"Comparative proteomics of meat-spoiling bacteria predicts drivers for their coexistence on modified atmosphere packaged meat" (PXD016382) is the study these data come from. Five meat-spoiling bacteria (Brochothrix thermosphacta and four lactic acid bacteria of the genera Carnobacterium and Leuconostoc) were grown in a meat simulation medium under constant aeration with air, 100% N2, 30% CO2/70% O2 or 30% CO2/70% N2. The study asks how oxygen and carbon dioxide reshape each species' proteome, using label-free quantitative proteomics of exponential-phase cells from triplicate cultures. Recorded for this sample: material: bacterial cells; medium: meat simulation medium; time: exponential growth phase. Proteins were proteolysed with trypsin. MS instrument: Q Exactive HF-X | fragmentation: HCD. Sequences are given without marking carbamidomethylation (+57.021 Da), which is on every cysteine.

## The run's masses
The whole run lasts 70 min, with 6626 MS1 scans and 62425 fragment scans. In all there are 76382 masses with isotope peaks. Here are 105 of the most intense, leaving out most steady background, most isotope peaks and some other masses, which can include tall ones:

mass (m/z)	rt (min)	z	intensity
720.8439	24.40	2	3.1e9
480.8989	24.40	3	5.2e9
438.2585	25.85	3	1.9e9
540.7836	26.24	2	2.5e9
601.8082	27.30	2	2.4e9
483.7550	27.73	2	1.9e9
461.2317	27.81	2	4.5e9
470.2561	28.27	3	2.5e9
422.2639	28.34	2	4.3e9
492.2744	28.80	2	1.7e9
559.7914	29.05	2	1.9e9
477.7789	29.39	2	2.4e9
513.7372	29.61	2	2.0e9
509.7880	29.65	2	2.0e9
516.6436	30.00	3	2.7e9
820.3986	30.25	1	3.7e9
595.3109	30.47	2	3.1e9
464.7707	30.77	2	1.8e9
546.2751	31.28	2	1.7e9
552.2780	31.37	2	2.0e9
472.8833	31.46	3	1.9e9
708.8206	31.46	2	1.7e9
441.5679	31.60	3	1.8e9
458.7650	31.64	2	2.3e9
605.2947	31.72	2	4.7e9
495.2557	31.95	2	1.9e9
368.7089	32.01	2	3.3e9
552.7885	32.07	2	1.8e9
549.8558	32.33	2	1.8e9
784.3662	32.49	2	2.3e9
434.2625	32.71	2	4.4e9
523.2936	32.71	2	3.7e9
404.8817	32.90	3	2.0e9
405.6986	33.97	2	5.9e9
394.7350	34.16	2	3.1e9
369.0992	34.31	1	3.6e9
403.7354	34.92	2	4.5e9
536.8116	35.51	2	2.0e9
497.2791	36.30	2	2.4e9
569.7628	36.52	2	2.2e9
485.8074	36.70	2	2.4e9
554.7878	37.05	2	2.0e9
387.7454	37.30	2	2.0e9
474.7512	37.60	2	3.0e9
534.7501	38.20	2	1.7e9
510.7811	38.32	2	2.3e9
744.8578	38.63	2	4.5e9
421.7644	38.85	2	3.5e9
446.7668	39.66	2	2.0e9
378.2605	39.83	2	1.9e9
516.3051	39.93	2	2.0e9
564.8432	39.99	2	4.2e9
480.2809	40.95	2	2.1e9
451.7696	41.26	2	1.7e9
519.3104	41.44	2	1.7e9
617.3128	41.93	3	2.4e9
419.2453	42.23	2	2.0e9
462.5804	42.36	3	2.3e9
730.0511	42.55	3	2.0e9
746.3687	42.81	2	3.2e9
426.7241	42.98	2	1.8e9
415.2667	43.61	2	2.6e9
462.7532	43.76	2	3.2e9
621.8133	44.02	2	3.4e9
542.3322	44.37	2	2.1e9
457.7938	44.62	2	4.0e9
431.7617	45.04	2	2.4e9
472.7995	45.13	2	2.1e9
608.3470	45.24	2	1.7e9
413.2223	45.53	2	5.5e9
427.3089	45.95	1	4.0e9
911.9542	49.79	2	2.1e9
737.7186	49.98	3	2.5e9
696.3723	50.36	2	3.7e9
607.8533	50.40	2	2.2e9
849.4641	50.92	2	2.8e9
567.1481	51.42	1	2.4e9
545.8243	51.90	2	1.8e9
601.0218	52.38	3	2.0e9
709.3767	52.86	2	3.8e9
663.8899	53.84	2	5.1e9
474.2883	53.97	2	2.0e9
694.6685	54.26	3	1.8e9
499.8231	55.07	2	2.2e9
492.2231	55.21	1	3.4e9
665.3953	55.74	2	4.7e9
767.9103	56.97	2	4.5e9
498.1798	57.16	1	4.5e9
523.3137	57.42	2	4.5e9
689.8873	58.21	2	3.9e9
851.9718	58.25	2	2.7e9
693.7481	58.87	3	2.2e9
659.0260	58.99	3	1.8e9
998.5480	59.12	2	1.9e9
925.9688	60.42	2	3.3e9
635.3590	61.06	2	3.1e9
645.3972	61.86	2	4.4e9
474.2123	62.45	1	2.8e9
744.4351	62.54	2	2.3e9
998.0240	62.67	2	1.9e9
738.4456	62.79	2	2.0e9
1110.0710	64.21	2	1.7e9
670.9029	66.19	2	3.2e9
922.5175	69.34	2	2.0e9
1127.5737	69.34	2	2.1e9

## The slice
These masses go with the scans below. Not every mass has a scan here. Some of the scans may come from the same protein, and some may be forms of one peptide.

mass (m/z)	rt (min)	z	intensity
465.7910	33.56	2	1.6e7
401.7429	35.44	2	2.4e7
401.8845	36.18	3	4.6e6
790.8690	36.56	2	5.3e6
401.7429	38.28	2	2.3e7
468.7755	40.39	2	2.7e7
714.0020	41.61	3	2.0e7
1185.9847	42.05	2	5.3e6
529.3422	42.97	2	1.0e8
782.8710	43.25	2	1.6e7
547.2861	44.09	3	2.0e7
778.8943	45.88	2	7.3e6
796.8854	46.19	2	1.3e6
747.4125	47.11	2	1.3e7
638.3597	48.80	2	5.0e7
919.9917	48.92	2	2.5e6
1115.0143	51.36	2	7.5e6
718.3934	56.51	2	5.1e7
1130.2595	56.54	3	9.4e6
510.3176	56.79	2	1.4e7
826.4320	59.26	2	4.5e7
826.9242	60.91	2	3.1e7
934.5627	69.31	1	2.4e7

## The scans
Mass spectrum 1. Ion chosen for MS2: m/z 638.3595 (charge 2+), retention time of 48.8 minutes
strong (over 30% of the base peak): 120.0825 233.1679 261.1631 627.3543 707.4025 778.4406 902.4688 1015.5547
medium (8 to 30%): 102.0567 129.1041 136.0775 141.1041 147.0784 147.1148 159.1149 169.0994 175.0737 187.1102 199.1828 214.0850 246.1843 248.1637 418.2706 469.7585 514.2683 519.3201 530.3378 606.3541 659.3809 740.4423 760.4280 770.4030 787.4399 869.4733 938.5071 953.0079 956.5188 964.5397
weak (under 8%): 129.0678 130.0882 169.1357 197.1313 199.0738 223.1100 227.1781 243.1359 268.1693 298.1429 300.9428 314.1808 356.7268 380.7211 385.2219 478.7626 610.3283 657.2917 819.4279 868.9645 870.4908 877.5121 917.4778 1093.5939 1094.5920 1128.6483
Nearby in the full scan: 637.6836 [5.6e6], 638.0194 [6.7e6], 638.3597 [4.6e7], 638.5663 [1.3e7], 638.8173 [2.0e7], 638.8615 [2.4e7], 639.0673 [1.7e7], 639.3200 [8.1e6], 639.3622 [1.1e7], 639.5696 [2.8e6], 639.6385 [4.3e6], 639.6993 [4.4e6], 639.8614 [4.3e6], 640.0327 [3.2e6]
Peptide candidates:
- FLIDQEGNIVK (confidence 99%)
Marked peaks: 102.0567 = immonium E, 120.0825 = immonium F, 129.1041 = y1-H2O, 130.0882 = y1-NH3, 147.1148 = y1, 199.1828 = int(LI-CO), 227.1781 = int(LI), 233.1679 = a2, 246.1843 = y2, 261.1631 = b2, 385.2219 = y7-H2O(2+), 530.3378 = y5, 659.3809 = y6, 787.4399 = y7, 902.4688 = y8, 1015.5547 = y9, 1128.6483 = y10

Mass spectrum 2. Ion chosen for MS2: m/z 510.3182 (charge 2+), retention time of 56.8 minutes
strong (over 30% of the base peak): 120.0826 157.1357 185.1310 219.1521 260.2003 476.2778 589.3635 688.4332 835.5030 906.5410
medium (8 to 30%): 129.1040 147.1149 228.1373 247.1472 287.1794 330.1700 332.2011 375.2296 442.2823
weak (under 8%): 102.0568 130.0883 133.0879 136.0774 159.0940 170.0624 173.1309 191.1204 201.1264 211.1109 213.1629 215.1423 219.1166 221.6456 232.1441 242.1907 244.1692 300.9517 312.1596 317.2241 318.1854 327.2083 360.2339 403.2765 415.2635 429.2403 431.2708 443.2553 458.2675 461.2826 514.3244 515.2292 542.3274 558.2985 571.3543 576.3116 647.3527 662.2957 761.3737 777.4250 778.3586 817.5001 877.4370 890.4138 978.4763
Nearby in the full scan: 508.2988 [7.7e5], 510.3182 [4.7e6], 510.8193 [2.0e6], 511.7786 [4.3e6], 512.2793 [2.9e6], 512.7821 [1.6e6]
Peptide candidates:
- LAFVLTDLK (confidence 99%)
Marked peaks: 120.0826 = immonium F, 129.1040 = y1-H2O, 130.0883 = y1-NH3, 147.1149 = y1, 157.1357 = a2, 185.1310 = b2, 191.1204 = int(AF-CO), 213.1629 = int(VL), 215.1423 = int(LT), 219.1166 = int(AF), 219.1521 = int(FV-CO), 242.1907 = y2-H2O, 247.1472 = int(FV), 260.2003 = y2, 312.1596 = int(LTD-H2O), 318.1854 = int(AFV), 330.1700 = int(LTD), 332.2011 = b3, 360.2339 = int(FVL), 375.2296 = y3, 403.2765 = a4, 429.2403 = int(VLTD), 431.2708 = b4, 443.2553 = int(LTDL), 458.2675 = y4-H2O, 461.2826 = int(FVLT), 476.2778 = y4, 571.3543 = y5-H2O, 589.3635 = y5, 688.4332 = y6, 817.5001 = y7-H2O, 835.5030 = y7, 906.5410 = y8

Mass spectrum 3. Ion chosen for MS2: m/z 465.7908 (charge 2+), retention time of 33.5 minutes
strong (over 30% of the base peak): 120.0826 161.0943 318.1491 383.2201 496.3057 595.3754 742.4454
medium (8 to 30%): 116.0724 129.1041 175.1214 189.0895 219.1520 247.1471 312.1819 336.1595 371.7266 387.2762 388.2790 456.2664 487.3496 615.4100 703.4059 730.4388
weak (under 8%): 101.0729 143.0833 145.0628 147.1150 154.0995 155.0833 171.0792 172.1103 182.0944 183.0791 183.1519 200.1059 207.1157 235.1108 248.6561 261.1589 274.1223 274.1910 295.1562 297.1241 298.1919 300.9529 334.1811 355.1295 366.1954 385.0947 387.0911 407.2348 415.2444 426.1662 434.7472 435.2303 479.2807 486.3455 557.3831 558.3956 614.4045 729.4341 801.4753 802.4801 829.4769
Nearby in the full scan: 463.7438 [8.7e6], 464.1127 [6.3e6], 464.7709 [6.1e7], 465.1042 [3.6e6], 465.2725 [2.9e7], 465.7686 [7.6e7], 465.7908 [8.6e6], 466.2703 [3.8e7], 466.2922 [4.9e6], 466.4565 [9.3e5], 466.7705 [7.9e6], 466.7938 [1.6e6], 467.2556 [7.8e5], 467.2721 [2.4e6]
Peptide candidates:
- KVTLDLNK (confidence 90%)
Marked peaks: 147.1150 = y1, 261.1589 = y2, 703.4059 = y6, 802.4801 = y7

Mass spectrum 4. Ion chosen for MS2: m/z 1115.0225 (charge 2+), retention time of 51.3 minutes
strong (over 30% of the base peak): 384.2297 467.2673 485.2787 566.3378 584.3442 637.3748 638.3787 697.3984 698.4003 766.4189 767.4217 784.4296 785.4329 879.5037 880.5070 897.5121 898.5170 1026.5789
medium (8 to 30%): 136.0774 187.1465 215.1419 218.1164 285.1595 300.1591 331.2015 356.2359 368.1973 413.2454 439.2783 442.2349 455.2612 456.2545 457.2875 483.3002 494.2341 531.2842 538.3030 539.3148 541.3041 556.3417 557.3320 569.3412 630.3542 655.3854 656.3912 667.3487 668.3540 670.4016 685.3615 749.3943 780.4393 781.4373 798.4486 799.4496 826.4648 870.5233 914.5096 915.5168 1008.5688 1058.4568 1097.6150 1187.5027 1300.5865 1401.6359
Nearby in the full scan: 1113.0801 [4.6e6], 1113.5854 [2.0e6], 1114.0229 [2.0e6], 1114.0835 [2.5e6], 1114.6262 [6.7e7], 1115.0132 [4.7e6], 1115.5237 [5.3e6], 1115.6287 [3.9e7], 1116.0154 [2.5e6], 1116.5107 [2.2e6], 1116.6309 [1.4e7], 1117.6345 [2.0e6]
Peptide candidates:
- TIYDYTATLENGETYSMEK (confidence 90%)
Marked peaks: 136.0774 = immonium Y, 187.1465 = a2, 215.1419 = b2, 494.2341 = y4, 1058.4568 = y9, 1187.5027 = y10, 1300.5865 = y11, 1401.6359 = y12

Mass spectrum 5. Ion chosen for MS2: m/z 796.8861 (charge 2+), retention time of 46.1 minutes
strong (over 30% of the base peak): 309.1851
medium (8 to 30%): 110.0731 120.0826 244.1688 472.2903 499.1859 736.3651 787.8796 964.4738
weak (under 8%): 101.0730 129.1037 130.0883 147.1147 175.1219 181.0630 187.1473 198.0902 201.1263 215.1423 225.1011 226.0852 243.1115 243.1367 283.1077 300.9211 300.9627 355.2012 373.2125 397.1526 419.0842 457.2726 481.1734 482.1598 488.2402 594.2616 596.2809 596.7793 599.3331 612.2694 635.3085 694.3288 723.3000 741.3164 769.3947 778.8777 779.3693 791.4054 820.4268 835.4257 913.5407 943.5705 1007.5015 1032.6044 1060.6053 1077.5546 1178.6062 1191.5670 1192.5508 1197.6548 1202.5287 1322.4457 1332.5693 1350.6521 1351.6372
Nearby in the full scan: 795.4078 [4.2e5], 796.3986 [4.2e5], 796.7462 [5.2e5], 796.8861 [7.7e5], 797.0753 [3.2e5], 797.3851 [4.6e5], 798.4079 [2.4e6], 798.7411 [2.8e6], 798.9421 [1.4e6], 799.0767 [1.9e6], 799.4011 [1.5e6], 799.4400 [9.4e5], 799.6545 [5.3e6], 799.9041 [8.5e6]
Peptide candidates:
- QNGDTLEVTFDEPK (confidence 99%)
Marked peaks: 101.0730 = a1, 120.0826 = immonium F, 129.1037 = y1-H2O, 130.0883 = y1-NH3, 147.1147 = y1, 225.1011 = b2-H2O, 226.0852 = b2-NH3, 243.1115 = b2, 244.1688 = y2, 283.1077 = b3-NH3, 355.2012 = y3-H2O, 373.2125 = y3, 397.1526 = b4-H2O, 488.2402 = y4, 499.1859 = b5-NH3, 612.2694 = b6-NH3, 635.3085 = y5, 736.3651 = y6, 741.3164 = b7-NH3, 787.8796 = precursor-H2O(2+), 835.4257 = y7, 964.4738 = y8, 1077.5546 = y9, 1178.6062 = y10, 1202.5287 = b11-H2O, 1332.5693 = b12-NH3, 1350.6521 = y12

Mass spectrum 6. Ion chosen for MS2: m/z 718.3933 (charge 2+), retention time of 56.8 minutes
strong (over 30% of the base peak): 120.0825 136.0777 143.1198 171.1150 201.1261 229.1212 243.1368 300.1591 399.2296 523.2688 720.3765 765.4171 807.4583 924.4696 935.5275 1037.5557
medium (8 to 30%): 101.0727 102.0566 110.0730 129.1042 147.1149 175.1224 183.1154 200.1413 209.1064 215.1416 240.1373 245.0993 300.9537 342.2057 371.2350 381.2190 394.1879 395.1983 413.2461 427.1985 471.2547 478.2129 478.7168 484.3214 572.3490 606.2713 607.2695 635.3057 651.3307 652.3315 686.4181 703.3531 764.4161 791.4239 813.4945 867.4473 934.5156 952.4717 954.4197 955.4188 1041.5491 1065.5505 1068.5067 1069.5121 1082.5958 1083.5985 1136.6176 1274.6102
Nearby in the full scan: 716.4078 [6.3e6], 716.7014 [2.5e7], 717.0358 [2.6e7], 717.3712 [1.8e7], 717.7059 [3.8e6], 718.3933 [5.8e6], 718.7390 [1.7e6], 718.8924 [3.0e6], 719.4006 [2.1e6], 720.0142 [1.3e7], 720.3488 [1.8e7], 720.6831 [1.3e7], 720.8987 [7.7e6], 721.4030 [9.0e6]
Peptide candidates:
- GLEVLGFPSNQFK (confidence 99%)
Marked peaks: 101.0727 = immonium Q, 102.0566 = immonium E, 120.0825 = immonium F, 129.1042 = y1-H2O, 143.1198 = a2, 147.1149 = y1, 171.1150 = b2, 201.1261 = int(EV-CO), 215.1416 = int(LE-CO), 229.1212 = int(EV), 243.1368 = int(LE), 300.1591 = b3, 342.2057 = int(LEV), 371.2350 = a4, 381.2190 = b4-H2O, 399.2296 = b4, 427.1985 = int(PSNQ), 703.3531 = y6-NH3, 720.3765 = y6, 867.4473 = y7, 924.4696 = y8, 1037.5557 = y9, 1136.6176 = y10

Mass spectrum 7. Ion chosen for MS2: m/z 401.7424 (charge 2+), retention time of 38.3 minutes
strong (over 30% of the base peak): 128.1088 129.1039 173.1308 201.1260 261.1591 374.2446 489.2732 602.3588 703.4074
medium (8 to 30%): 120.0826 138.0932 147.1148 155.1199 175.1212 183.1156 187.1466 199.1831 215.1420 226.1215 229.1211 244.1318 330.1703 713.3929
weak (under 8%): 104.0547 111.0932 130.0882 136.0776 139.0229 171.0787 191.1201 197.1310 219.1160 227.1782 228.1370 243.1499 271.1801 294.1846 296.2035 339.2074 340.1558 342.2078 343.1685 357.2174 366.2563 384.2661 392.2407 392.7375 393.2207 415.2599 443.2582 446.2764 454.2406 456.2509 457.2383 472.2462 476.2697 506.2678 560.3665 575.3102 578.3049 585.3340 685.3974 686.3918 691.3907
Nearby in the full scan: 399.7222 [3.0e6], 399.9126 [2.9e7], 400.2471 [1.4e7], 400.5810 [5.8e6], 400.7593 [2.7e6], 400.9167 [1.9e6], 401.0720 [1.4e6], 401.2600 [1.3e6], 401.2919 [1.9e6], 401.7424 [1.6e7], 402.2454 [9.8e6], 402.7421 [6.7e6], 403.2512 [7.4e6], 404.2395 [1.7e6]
Against scan 3, the neutral mass is about 128.10 Da lighter. Recurring here: scan 3's y1, y2 and y6.
Peptide candidates:
- VTLDLNK (confidence 99%)
Marked peaks: 129.1039 = y1-H2O, 130.0882 = y1-NH3, 147.1148 = y1, 173.1308 = a2, 183.1156 = b2-H2O, 187.1466 = int(TL-CO), 197.1310 = int(TL-H2O), 201.1260 = b2, 215.1420 = int(TL), 228.1370 = int(LN), 229.1211 = int(LD), 243.1499 = y2-H2O, 244.1318 = y2-NH3, 261.1591 = y2, 296.2035 = b3-H2O, 330.1703 = int(TLD), 342.2078 = int(LDL), 343.1685 = int(DLN), 357.2174 = y3-NH3, 374.2446 = y3, 392.7375 = precursor-H2O(2+), 443.2582 = int(TLDL), 456.2509 = int(LDLN), 472.2462 = y4-NH3, 489.2732 = y4, 585.3340 = y5-NH3, 602.3588 = y5, 685.3974 = y6-H2O, 703.4074 = y6

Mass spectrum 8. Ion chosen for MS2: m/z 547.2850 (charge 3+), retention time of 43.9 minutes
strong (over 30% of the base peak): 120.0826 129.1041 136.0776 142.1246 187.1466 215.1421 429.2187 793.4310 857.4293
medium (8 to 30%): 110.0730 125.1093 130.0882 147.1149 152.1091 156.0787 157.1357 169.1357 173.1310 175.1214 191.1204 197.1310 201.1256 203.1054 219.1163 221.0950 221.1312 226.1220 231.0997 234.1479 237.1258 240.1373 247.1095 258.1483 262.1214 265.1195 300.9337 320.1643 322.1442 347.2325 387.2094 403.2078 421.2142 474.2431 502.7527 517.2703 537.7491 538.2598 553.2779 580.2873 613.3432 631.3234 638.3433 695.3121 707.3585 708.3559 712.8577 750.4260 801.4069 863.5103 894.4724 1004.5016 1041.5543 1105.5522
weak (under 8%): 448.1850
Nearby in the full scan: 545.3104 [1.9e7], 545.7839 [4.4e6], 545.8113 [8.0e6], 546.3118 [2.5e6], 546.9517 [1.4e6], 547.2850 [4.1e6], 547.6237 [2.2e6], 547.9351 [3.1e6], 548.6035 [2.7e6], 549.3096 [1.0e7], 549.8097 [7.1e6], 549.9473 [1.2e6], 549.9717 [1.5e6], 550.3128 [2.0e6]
Peptide candidates:
- LTYGVTFPM(ox)HEISK isolated at M+1 (confidence 98%)
Marked peaks: 110.0730 = immonium H, 120.0826 = immonium F, 129.1041 = y1-H2O, 130.0882 = y1-NH3, 136.0776 = immonium Y, 147.1149 = y1, 173.1310 = int(VT-CO), 187.1466 = a2, 197.1310 = b2-H2O, 201.1256 = int(VT), 215.1421 = b2, 221.0950 = int(YG), 234.1479 = y2, 237.1258 = int(TY-CO), 240.1373 = int(GVT-H2O), 247.1095 = int(TY-H2O), 258.1483 = int(GVT), 265.1195 = int(TY), 320.1643 = int(YGV), 322.1442 = int(TYG), 347.2325 = y3, 421.2142 = int(TYGV), 429.2187 = y7(2+), 502.7527 = y8(2+), 553.2779 = y9(2+), 613.3432 = y5, 631.3234 = y11(2+), 712.8577 = y12(2+), 793.4310 = y7-CH4SO, 857.4293 = y7, 1004.5016 = y8, 1041.5543 = y9-CH4SO, 1105.5522 = y9

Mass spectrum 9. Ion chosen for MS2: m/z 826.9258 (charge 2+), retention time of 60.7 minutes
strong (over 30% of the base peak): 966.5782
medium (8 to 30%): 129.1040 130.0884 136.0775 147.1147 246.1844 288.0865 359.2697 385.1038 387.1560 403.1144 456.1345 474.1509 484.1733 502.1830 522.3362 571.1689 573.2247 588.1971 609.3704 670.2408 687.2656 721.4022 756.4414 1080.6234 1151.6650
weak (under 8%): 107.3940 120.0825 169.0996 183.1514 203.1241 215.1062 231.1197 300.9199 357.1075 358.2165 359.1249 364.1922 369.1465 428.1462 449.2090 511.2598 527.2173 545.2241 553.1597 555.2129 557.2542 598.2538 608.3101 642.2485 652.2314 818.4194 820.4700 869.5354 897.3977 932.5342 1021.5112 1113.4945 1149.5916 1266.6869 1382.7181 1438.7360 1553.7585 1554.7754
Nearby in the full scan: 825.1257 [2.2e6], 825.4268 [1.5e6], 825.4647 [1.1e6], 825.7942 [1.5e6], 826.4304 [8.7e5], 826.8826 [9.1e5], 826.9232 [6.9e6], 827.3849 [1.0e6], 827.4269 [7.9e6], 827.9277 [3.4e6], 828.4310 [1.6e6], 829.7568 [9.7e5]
Peptide candidates:
- VN(deam)GDDANPIFSYLVK (confidence 99%)
Marked peaks: 120.0825 = immonium F, 129.1040 = y1-H2O, 130.0884 = y1-NH3, 136.0775 = immonium Y, 147.1147 = y1, 215.1062 = b2, 246.1844 = y2, 288.0865 = int(N(deam)GD), 358.2165 = int(PIF), 359.1249 = int(GDDA), 359.2697 = y3, 364.1922 = int(SYL), 369.1465 = b4-H2O, 387.1560 = b4, 403.1144 = int(N(deam)GDD), 484.1733 = b5-H2O, 502.1830 = b5, 511.2598 = int(IFSY), 522.3362 = y4, 545.2241 = a6, 555.2129 = b6-H2O, 573.2247 = b6, 609.3704 = y5, 670.2408 = b7-NH3, 687.2656 = b7, 721.4022 = int(PIFSYL), 756.4414 = y6, 818.4194 = precursor-NH3(2+), 869.5354 = y7, 897.3977 = b9, 966.5782 = y8, 1080.6234 = y9, 1113.4945 = b11-H2O, 1151.6650 = y10, 1266.6869 = y11, 1438.7360 = y13, 1553.7585 = y14

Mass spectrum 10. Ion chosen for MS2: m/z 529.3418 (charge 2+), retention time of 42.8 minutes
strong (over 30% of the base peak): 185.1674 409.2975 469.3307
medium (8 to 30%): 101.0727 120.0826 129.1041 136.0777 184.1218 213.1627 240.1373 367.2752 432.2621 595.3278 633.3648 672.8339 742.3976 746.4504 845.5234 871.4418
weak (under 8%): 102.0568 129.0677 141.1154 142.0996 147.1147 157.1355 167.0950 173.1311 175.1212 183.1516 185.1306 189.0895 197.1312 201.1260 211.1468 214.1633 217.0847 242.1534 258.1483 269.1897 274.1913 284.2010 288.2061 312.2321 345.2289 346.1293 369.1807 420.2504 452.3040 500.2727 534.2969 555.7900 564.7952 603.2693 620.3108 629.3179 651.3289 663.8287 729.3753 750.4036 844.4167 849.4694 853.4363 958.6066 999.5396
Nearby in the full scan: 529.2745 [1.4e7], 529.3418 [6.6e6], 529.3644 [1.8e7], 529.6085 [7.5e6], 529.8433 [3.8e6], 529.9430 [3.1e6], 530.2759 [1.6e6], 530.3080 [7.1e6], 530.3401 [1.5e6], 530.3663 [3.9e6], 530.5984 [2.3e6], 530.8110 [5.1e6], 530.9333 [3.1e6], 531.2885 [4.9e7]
Peptide candidates:
- VLVIVNTATK (confidence 99%)
Marked peaks: 129.1041 = y1-H2O, 147.1147 = y1, 185.1674 = a2, 213.1627 = b2, 312.2321 = b3, 420.2504 = y4, 534.2969 = y5, 633.3648 = y6, 746.4504 = y7, 845.5234 = y8, 958.6066 = y9

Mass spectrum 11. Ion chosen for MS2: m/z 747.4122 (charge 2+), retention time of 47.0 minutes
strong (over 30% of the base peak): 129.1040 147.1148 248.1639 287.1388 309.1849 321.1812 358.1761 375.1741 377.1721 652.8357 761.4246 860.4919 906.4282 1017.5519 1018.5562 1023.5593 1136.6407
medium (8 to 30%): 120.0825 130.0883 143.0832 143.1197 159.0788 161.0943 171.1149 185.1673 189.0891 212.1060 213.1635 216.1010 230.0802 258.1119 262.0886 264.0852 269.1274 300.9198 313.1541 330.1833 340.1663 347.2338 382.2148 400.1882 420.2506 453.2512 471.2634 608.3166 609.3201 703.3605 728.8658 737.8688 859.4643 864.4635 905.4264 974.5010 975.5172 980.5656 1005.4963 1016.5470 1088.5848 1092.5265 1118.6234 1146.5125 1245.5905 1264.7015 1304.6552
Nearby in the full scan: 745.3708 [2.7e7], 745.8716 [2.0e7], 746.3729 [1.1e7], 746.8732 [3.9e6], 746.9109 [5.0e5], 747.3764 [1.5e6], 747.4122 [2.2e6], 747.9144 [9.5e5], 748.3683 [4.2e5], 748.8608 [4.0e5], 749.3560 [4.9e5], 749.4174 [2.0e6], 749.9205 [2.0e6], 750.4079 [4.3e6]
Peptide candidates:
- ASAGALYVNNLVSSK (confidence 99%)
Marked peaks: 129.1040 = y1-H2O, 130.0883 = y1-NH3, 147.1148 = y1, 159.0788 = b2, 212.1060 = b3-H2O, 216.1010 = int(SAG), 269.1274 = b4-H2O, 287.1388 = b4, 321.1812 = y3, 330.1833 = a5, 340.1663 = b5-H2O, 358.1761 = b5, 420.2506 = y4, 453.2512 = b6-H2O, 471.2634 = b6, 761.4246 = y7, 860.4919 = y8, 1023.5593 = y9, 1136.6407 = y10, 1264.7015 = y12

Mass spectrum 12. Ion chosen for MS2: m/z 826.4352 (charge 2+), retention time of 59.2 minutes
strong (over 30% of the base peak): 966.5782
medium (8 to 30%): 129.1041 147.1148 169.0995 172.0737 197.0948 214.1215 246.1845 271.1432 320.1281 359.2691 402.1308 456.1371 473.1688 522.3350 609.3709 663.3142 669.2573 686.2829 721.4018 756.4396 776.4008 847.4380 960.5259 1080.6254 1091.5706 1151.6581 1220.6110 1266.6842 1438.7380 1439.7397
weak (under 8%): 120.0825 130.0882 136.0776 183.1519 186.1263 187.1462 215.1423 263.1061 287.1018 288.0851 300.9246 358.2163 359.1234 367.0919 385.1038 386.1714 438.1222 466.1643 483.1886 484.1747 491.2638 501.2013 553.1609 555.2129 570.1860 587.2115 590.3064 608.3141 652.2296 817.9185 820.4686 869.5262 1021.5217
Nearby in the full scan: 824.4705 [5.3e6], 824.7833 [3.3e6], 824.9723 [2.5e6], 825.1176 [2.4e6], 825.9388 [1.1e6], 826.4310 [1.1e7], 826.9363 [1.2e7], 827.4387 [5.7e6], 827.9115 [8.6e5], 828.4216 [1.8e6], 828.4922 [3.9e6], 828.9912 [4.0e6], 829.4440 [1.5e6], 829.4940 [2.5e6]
Compared with scan 9, the neutral mass is about 0.98 Da lighter. Shared peaks include scan 9's y5, y6, y7, y8, y9, y10, y11 and y13. Shifted by that mass: scan 9's b2 to 214.1215, b4 to 386.1714, b5 to 501.2013, b7 to 686.2829.
Peptide candidates:
- VNGDDANPIFSYLVK (confidence 99%)
Marked peaks: 120.0825 = immonium F, 129.1041 = y1-H2O, 130.0882 = y1-NH3, 136.0776 = immonium Y, 147.1148 = y1, 172.0737 = int(NG), 186.1263 = a2, 197.0948 = b2-NH3, 214.1215 = b2, 246.1845 = y2, 271.1432 = b3, 287.1018 = int(NGD), 288.0851 = int(GDD), 358.2163 = int(PIF), 359.1234 = int(GDDA), 359.2691 = y3, 386.1714 = b4, 402.1308 = int(NGDD), 483.1886 = b5-H2O, 484.1747 = b5-NH3, 501.2013 = b5, 522.3350 = y4, 555.2129 = b6-NH3, 608.3141 = int(PIFSY), 609.3709 = y5, 669.2573 = b7-NH3, 686.2829 = b7, 721.4018 = int(PIFSYL), 756.4396 = y6, 817.9185 = precursor-NH3(2+), 869.5262 = y7, 966.5782 = y8, 1080.6254 = y9, 1151.6581 = y10, 1266.6842 = y11, 1438.7380 = y13, 1439.7397 = y13 M+1

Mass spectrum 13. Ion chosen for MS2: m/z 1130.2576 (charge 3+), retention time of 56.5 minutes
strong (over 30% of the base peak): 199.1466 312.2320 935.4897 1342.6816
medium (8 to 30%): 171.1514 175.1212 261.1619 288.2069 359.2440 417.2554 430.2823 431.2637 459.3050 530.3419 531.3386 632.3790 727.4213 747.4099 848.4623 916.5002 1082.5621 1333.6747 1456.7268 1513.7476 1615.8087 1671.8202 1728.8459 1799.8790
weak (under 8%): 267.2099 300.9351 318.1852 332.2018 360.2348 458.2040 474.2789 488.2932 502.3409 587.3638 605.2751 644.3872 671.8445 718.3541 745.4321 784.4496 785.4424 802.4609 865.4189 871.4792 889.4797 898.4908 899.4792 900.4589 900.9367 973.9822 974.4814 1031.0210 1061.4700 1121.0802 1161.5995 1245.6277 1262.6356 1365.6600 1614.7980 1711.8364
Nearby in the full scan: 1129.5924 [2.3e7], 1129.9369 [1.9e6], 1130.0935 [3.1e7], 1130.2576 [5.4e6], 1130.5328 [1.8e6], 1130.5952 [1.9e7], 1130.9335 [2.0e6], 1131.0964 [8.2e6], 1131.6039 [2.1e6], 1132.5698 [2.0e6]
Peptide candidates: unidentified

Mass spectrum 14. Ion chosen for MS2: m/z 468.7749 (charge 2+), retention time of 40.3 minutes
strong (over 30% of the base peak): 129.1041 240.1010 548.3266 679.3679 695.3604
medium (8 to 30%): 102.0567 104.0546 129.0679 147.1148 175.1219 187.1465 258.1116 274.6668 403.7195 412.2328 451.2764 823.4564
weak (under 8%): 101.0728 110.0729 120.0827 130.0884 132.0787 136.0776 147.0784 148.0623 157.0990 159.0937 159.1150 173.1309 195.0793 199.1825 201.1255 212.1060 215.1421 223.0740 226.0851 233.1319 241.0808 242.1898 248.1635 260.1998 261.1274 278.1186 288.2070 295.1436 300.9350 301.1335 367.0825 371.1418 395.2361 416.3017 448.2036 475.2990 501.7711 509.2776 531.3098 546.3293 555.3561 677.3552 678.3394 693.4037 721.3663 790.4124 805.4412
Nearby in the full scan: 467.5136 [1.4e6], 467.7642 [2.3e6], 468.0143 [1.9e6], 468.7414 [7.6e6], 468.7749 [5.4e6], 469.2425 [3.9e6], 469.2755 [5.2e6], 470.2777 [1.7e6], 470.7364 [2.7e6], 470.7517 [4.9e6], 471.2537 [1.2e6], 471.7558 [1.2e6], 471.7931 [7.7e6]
Peptide candidates:
- IKWNFTK (confidence 99%)
Marked peaks: 120.0827 = immonium F, 129.1041 = y1-H2O, 130.0884 = y1-NH3, 147.1148 = y1, 159.0937 = immonium W, 242.1898 = b2, 248.1635 = y2, 395.2361 = y3, 403.7195 = y6-NH3(2+), 412.2328 = y6(2+), 448.2036 = int(WNF), 509.2776 = y4, 677.3552 = y5-H2O, 678.3394 = y5-NH3, 695.3604 = y5, 805.4412 = y6-H2O, 823.4564 = y6

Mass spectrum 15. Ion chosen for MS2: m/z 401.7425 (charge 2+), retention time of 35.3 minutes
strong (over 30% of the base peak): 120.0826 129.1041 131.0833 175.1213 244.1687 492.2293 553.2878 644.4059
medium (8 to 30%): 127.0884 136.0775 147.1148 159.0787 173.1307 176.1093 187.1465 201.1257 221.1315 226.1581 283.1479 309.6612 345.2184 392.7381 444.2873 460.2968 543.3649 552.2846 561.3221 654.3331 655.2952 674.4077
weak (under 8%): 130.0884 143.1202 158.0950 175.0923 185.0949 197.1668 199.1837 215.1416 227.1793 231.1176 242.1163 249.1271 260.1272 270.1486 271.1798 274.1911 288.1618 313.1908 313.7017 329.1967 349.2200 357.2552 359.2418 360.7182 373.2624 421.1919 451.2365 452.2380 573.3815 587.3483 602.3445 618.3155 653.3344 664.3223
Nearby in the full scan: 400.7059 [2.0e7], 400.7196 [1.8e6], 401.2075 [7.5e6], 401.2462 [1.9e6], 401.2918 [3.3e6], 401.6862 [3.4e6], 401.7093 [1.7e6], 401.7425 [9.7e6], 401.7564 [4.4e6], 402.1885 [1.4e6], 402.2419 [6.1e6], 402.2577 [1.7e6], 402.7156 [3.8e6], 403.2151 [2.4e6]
Peptide candidates:
- SATVSLPK (confidence 99%)
Marked peaks: 129.1041 = y1-H2O, 130.0884 = y1-NH3, 131.0833 = a2, 147.1148 = y1, 159.0787 = b2, 226.1581 = y2-H2O, 242.1163 = b3-H2O, 244.1687 = y2, 260.1272 = b3, 270.1486 = int(TVS-H2O), 288.1618 = int(TVS), 313.7017 = y6-H2O(2+), 349.2200 = y7-H2O(2+), 357.2552 = y3, 392.7381 = precursor-H2O(2+), 444.2873 = y4, 644.4059 = y6

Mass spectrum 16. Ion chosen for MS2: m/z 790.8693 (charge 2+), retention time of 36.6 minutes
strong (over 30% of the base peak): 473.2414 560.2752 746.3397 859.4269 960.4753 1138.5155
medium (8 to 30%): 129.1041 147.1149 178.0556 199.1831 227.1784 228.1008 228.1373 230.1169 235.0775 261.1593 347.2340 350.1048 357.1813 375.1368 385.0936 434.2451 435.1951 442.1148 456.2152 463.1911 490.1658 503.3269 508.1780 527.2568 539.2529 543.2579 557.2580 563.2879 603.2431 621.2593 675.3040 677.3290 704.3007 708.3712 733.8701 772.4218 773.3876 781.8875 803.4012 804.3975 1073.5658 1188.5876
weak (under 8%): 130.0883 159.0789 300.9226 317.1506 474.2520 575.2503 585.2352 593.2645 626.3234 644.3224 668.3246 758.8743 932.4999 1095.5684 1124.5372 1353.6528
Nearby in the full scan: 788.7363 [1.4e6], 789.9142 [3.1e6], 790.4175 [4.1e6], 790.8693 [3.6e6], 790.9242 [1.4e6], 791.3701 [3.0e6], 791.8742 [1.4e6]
Peptide candidates:
- GTSM(ox)DITLADSPDNK (confidence 99%)
Marked peaks: 129.1041 = y1-H2O, 130.0883 = y1-NH3, 147.1149 = y1, 159.0789 = b2, 228.1008 = b3-H2O, 235.0775 = int(SM(ox)), 261.1593 = y2, 350.1048 = int(SM(ox)D), 375.1368 = b4-H2O, 456.2152 = y4-NH3, 463.1911 = int(SM(ox)DI), 473.2414 = y4, 490.1658 = b5-H2O, 508.1780 = b5, 560.2752 = y5, 593.2645 = a6, 621.2593 = b6, 675.3040 = y6, 704.3007 = b7-H2O, 746.3397 = y7, 758.8743 = precursor-CH4SO(2+), 859.4269 = y8, 960.4753 = y9, 1073.5658 = y10, 1188.5876 = y11

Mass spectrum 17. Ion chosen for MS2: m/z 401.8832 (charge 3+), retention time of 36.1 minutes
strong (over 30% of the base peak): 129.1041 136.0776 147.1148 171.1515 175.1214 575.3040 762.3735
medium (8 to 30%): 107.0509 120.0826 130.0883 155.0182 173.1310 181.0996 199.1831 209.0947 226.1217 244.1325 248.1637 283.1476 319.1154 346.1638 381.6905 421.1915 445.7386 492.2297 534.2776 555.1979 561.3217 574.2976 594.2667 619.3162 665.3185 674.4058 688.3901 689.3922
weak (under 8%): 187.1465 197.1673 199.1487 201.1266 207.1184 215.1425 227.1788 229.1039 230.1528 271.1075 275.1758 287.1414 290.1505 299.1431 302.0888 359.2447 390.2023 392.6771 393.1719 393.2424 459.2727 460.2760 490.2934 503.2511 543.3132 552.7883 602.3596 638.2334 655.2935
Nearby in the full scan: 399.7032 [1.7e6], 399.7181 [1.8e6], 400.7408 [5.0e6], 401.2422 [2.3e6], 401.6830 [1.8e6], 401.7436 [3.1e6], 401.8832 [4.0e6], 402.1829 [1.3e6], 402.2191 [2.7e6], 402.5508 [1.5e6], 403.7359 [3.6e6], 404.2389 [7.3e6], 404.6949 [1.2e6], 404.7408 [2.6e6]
Peptide candidates:
- VVDKPMLMDR (confidence 99%)
Marked peaks: 171.1515 = a2, 175.1214 = y1, 199.1487 = b2, 290.1505 = y2, 381.6905 = y6(2+), 421.1915 = y3, 445.7386 = y7(2+), 503.2511 = y8(2+), 534.2776 = y4, 552.7883 = y9(2+), 665.3185 = y5, 762.3735 = y6

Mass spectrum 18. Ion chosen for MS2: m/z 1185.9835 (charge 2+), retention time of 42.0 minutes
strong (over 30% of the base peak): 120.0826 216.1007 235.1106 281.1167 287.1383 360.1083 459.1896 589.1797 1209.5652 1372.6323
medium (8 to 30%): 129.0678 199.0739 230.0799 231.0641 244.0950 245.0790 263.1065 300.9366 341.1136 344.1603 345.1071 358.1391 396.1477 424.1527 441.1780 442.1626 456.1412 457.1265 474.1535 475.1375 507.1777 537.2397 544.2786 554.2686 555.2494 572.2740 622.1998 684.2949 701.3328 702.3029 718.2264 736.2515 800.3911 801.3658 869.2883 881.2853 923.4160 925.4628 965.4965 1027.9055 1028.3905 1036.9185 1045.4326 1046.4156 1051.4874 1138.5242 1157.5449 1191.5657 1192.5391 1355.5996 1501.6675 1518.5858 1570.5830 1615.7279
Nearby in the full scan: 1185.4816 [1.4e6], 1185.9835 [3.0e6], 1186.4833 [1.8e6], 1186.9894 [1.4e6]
Peptide candidates:
- TNAGDIEVNHSAYENDDEDFD isolated at M+1 (confidence 99%)
Marked peaks: 120.0826 = immonium F, 129.0678 = int(AG), 199.0739 = b2-NH3, 216.1007 = b2, 230.0799 = int(ND), 231.0641 = int(DD), 235.1106 = int(AY), 244.0950 = int(EN), 245.0790 = int(DE), 263.1065 = y2-H2O, 281.1167 = y2, 287.1383 = b3, 344.1603 = b4, 345.1071 = int(NDD), 358.1391 = int(NAGD), 360.1083 = int(DDE), 396.1477 = y3, 441.1780 = b5-H2O, 442.1626 = b5-NH3, 459.1896 = b5, 474.1535 = int(ENDD), 475.1375 = int(DDED), 507.1777 = y4-H2O, 544.2786 = a6, 554.2686 = b6-H2O, 555.2494 = b6-NH3, 572.2740 = b6, 622.1998 = y5-H2O, 684.2949 = b7-NH3, 800.3911 = b8, 869.2883 = y7, 1036.9185 = b19-NH3(2+), 1045.4326 = b19(2+), 1051.4874 = b10, 1138.5242 = b11, 1191.5657 = b12-H2O, 1192.5391 = b12-NH3, 1209.5652 = b12, 1355.5996 = b13-NH3, 1372.6323 = b13, 1501.6675 = b14, 1570.5830 = y13, 1615.7279 = b15

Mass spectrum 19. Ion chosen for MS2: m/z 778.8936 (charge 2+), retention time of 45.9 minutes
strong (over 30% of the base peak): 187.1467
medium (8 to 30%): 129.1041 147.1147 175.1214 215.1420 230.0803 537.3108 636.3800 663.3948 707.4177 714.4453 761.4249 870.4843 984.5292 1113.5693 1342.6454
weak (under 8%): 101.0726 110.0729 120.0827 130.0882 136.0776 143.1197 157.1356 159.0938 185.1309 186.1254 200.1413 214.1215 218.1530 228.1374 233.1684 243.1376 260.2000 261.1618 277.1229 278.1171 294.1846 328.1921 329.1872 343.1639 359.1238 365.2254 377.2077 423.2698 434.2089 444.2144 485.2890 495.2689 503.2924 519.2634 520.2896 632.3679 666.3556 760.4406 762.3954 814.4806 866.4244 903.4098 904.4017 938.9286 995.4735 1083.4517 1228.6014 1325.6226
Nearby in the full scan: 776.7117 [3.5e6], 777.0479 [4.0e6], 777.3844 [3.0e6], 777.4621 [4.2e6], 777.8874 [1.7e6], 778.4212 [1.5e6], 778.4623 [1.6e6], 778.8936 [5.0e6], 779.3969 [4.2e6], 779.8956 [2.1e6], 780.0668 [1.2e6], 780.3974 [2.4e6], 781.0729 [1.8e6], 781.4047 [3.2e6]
Peptide candidates:
- TINDENYAVNYLK (confidence 99%)
Marked peaks: 129.1041 = y1-H2O, 130.0882 = y1-NH3, 136.0776 = immonium Y, 147.1147 = y1, 186.1254 = int(VN-CO), 187.1467 = a2, 200.1413 = int(IN-CO), 214.1215 = int(VN), 215.1420 = b2, 228.1374 = int(IN), 230.0803 = int(ND), 260.2000 = y2, 278.1171 = int(NY), 329.1872 = b3, 343.1639 = int(IND), 359.1238 = int(NDE), 423.2698 = y3, 444.2144 = b4, 537.3108 = y4, 636.3800 = y5, 707.4177 = y6, 870.4843 = y7, 984.5292 = y8, 1113.5693 = y9, 1228.6014 = y10, 1325.6226 = y11-NH3, 1342.6454 = y11

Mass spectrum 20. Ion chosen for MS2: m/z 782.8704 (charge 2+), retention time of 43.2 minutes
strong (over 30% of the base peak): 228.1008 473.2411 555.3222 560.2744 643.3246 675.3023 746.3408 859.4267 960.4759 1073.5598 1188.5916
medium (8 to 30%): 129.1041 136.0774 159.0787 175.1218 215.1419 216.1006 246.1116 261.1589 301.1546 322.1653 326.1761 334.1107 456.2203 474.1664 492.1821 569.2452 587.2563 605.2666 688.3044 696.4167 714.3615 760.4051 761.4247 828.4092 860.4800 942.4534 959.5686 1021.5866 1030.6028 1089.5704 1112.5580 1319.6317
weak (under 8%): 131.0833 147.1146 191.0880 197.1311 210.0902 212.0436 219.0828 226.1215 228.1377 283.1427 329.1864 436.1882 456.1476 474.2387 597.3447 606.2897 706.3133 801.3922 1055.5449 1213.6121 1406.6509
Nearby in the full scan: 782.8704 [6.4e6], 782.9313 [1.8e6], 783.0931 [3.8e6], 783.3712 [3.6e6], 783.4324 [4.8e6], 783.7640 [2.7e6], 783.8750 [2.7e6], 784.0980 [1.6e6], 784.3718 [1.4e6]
Relative to scan 16, this peptide measures about 16.00 Da lighter. Recurring here: that scan's y4, y5, y6, y7, y8, y9, y10 and y11. Moved by the same mass: scan 16's b5 to 492.1821, b6 to 605.2666.
Peptide candidates:
- GTSMDITLADSPDNK (confidence 99%)
Marked peaks: 129.1041 = y1-H2O, 131.0833 = a2, 147.1146 = y1, 159.0787 = b2, 191.0880 = int(SM-CO), 197.1311 = int(IT-H2O), 215.1419 = int(IT), 219.0828 = int(SM), 228.1008 = b3-H2O, 246.1116 = b3, 261.1589 = y2, 334.1107 = int(SMD), 473.2411 = y4, 474.1664 = b5-H2O, 492.1821 = b5, 560.2744 = y5, 587.2563 = b6-H2O, 605.2666 = b6, 675.3023 = y6, 688.3044 = b7-H2O, 706.3133 = b7, 746.3408 = y7, 801.3922 = b8-H2O, 859.4267 = y8, 960.4759 = y9, 1055.5449 = y10-H2O, 1073.5598 = y10, 1188.5916 = y11, 1319.6317 = y12
Probably mixed in: VKTAGPAAPVEITGLNNAPQAGDR (3+), giving 175.1218 = y1, 643.3246 = y6, 696.4167 = b8, 714.3615 = y7, 828.4092 = y8, 942.4534 = y9, 1021.5866 = b11, 1112.5580 = y11, 1213.6121 = y12

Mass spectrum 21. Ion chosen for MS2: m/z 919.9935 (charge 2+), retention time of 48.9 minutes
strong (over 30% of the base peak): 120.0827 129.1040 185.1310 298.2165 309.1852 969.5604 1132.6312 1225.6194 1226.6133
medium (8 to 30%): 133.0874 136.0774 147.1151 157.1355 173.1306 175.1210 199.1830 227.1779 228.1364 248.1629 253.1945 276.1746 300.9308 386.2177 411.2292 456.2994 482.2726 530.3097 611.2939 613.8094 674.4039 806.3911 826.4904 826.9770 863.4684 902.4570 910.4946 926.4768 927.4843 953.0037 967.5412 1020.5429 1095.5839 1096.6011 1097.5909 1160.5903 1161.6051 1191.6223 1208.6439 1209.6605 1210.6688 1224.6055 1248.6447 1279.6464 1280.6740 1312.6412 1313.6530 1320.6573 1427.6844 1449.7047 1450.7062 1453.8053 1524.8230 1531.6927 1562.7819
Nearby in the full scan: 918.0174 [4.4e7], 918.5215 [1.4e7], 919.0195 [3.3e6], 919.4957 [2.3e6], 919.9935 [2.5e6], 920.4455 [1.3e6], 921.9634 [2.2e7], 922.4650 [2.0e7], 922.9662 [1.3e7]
Peptide candidates:
- VGTSTLM(ox)YPTGAINLQR isolated at M+1 (confidence 75%)
Marked peaks: 129.1040 = a2, 136.0774 = immonium Y, 175.1210 = y1, 530.3097 = y4, 910.4946 = precursor-H2O(2+), 969.5604 = y9, 1132.6312 = y10, 1279.6464 = y11

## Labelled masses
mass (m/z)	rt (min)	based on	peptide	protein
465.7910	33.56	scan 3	KVTLDLNK	DUF4097 family beta strand repeat-containing protein (A0AAW9K934)
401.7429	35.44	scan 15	SATVSLPK	DUF4097 family beta strand repeat-containing protein (A0AAW9K934)
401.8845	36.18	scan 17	VVDKPMLMDR	AzlC family ABC transporter permease (A0AAW9JVR9)
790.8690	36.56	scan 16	GTSM(ox)DITLADSPDNK	DUF4097 family beta strand repeat-containing protein (A0AAW9K934)
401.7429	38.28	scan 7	VTLDLNK	DUF4097 family beta strand repeat-containing protein (A0AAW9K934)
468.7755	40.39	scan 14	IKWNFTK	Glutathione peroxidase (A0AAW9JW64)
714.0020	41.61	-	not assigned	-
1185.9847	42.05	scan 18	TNAGDIEVNHSAYENDDEDFD isolated at M+1	DUF4097 family beta strand repeat-containing protein (A0AAW9K934)
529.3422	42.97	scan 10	VLVIVNTATK	Glutathione peroxidase (A0AAW9JW64)
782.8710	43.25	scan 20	GTSMDITLADSPDNK	DUF4097 family beta strand repeat-containing protein (A0AAW9K934)
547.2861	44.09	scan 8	LTYGVTFPM(ox)HEISK isolated at M+1	Glutathione peroxidase (A0AAW9JW64)
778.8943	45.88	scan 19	TINDENYAVNYLK	AzlC family ABC transporter permease (A0AAW9JVR9)
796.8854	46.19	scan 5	QNGDTLEVTFDEPK	DUF4097 family beta strand repeat-containing protein (A0AAW9K934)
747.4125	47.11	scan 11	ASAGALYVNNLVSSK	DUF4097 family beta strand repeat-containing protein (A0AAW9K934)
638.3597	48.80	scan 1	FLIDQEGNIVK	Glutathione peroxidase (A0AAW9JW64)
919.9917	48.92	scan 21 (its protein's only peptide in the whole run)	VGTSTLM(ox)YPTGAINLQR isolated at M+1 (uncertain)	proB, if the peptide is right (rests on one peptide)
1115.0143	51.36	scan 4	TIYDYTATLENGETYSMEK	Glutathione peroxidase (A0AAW9JW64)
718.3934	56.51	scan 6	GLEVLGFPSNQFK	Glutathione peroxidase (A0AAW9JW64)
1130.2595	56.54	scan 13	not assigned	-
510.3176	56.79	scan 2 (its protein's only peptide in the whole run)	LAFVLTDLK	proB (rests on one peptide)
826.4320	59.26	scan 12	VNGDDANPIFSYLVK	Glutathione peroxidase (A0AAW9JW64)
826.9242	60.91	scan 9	VN(deam)GDDANPIFSYLVK	Glutathione peroxidase (A0AAW9JW64)
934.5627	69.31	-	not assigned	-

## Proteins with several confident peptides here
- Scans 1, 4, 6, 8, 9, 10, 12 and 14: 7 peptides of Glutathione peroxidase (RAK27_12795, A0AAW9JW64). These scans cover residues 2-20, 25-34, 55-67, 82-110 and 120-137 of its 159 residues.
- Scans 3, 5, 7, 11, 15, 16, 18 and 20: 7 peptides of DUF4097 family beta strand repeat-containing protein (RAK27_15330, A0AAW9K934). These scans cover residues 34-41, 55-69, 90-103, 119-126, 192-206 and 299-319 of its 319 residues.
- Scans 17 and 19: 2 peptides of AzlC family ABC transporter permease (RAK27_03630, A0AAW9JVR9). These scans cover residues 109-121 and 233-242 of its 254 residues.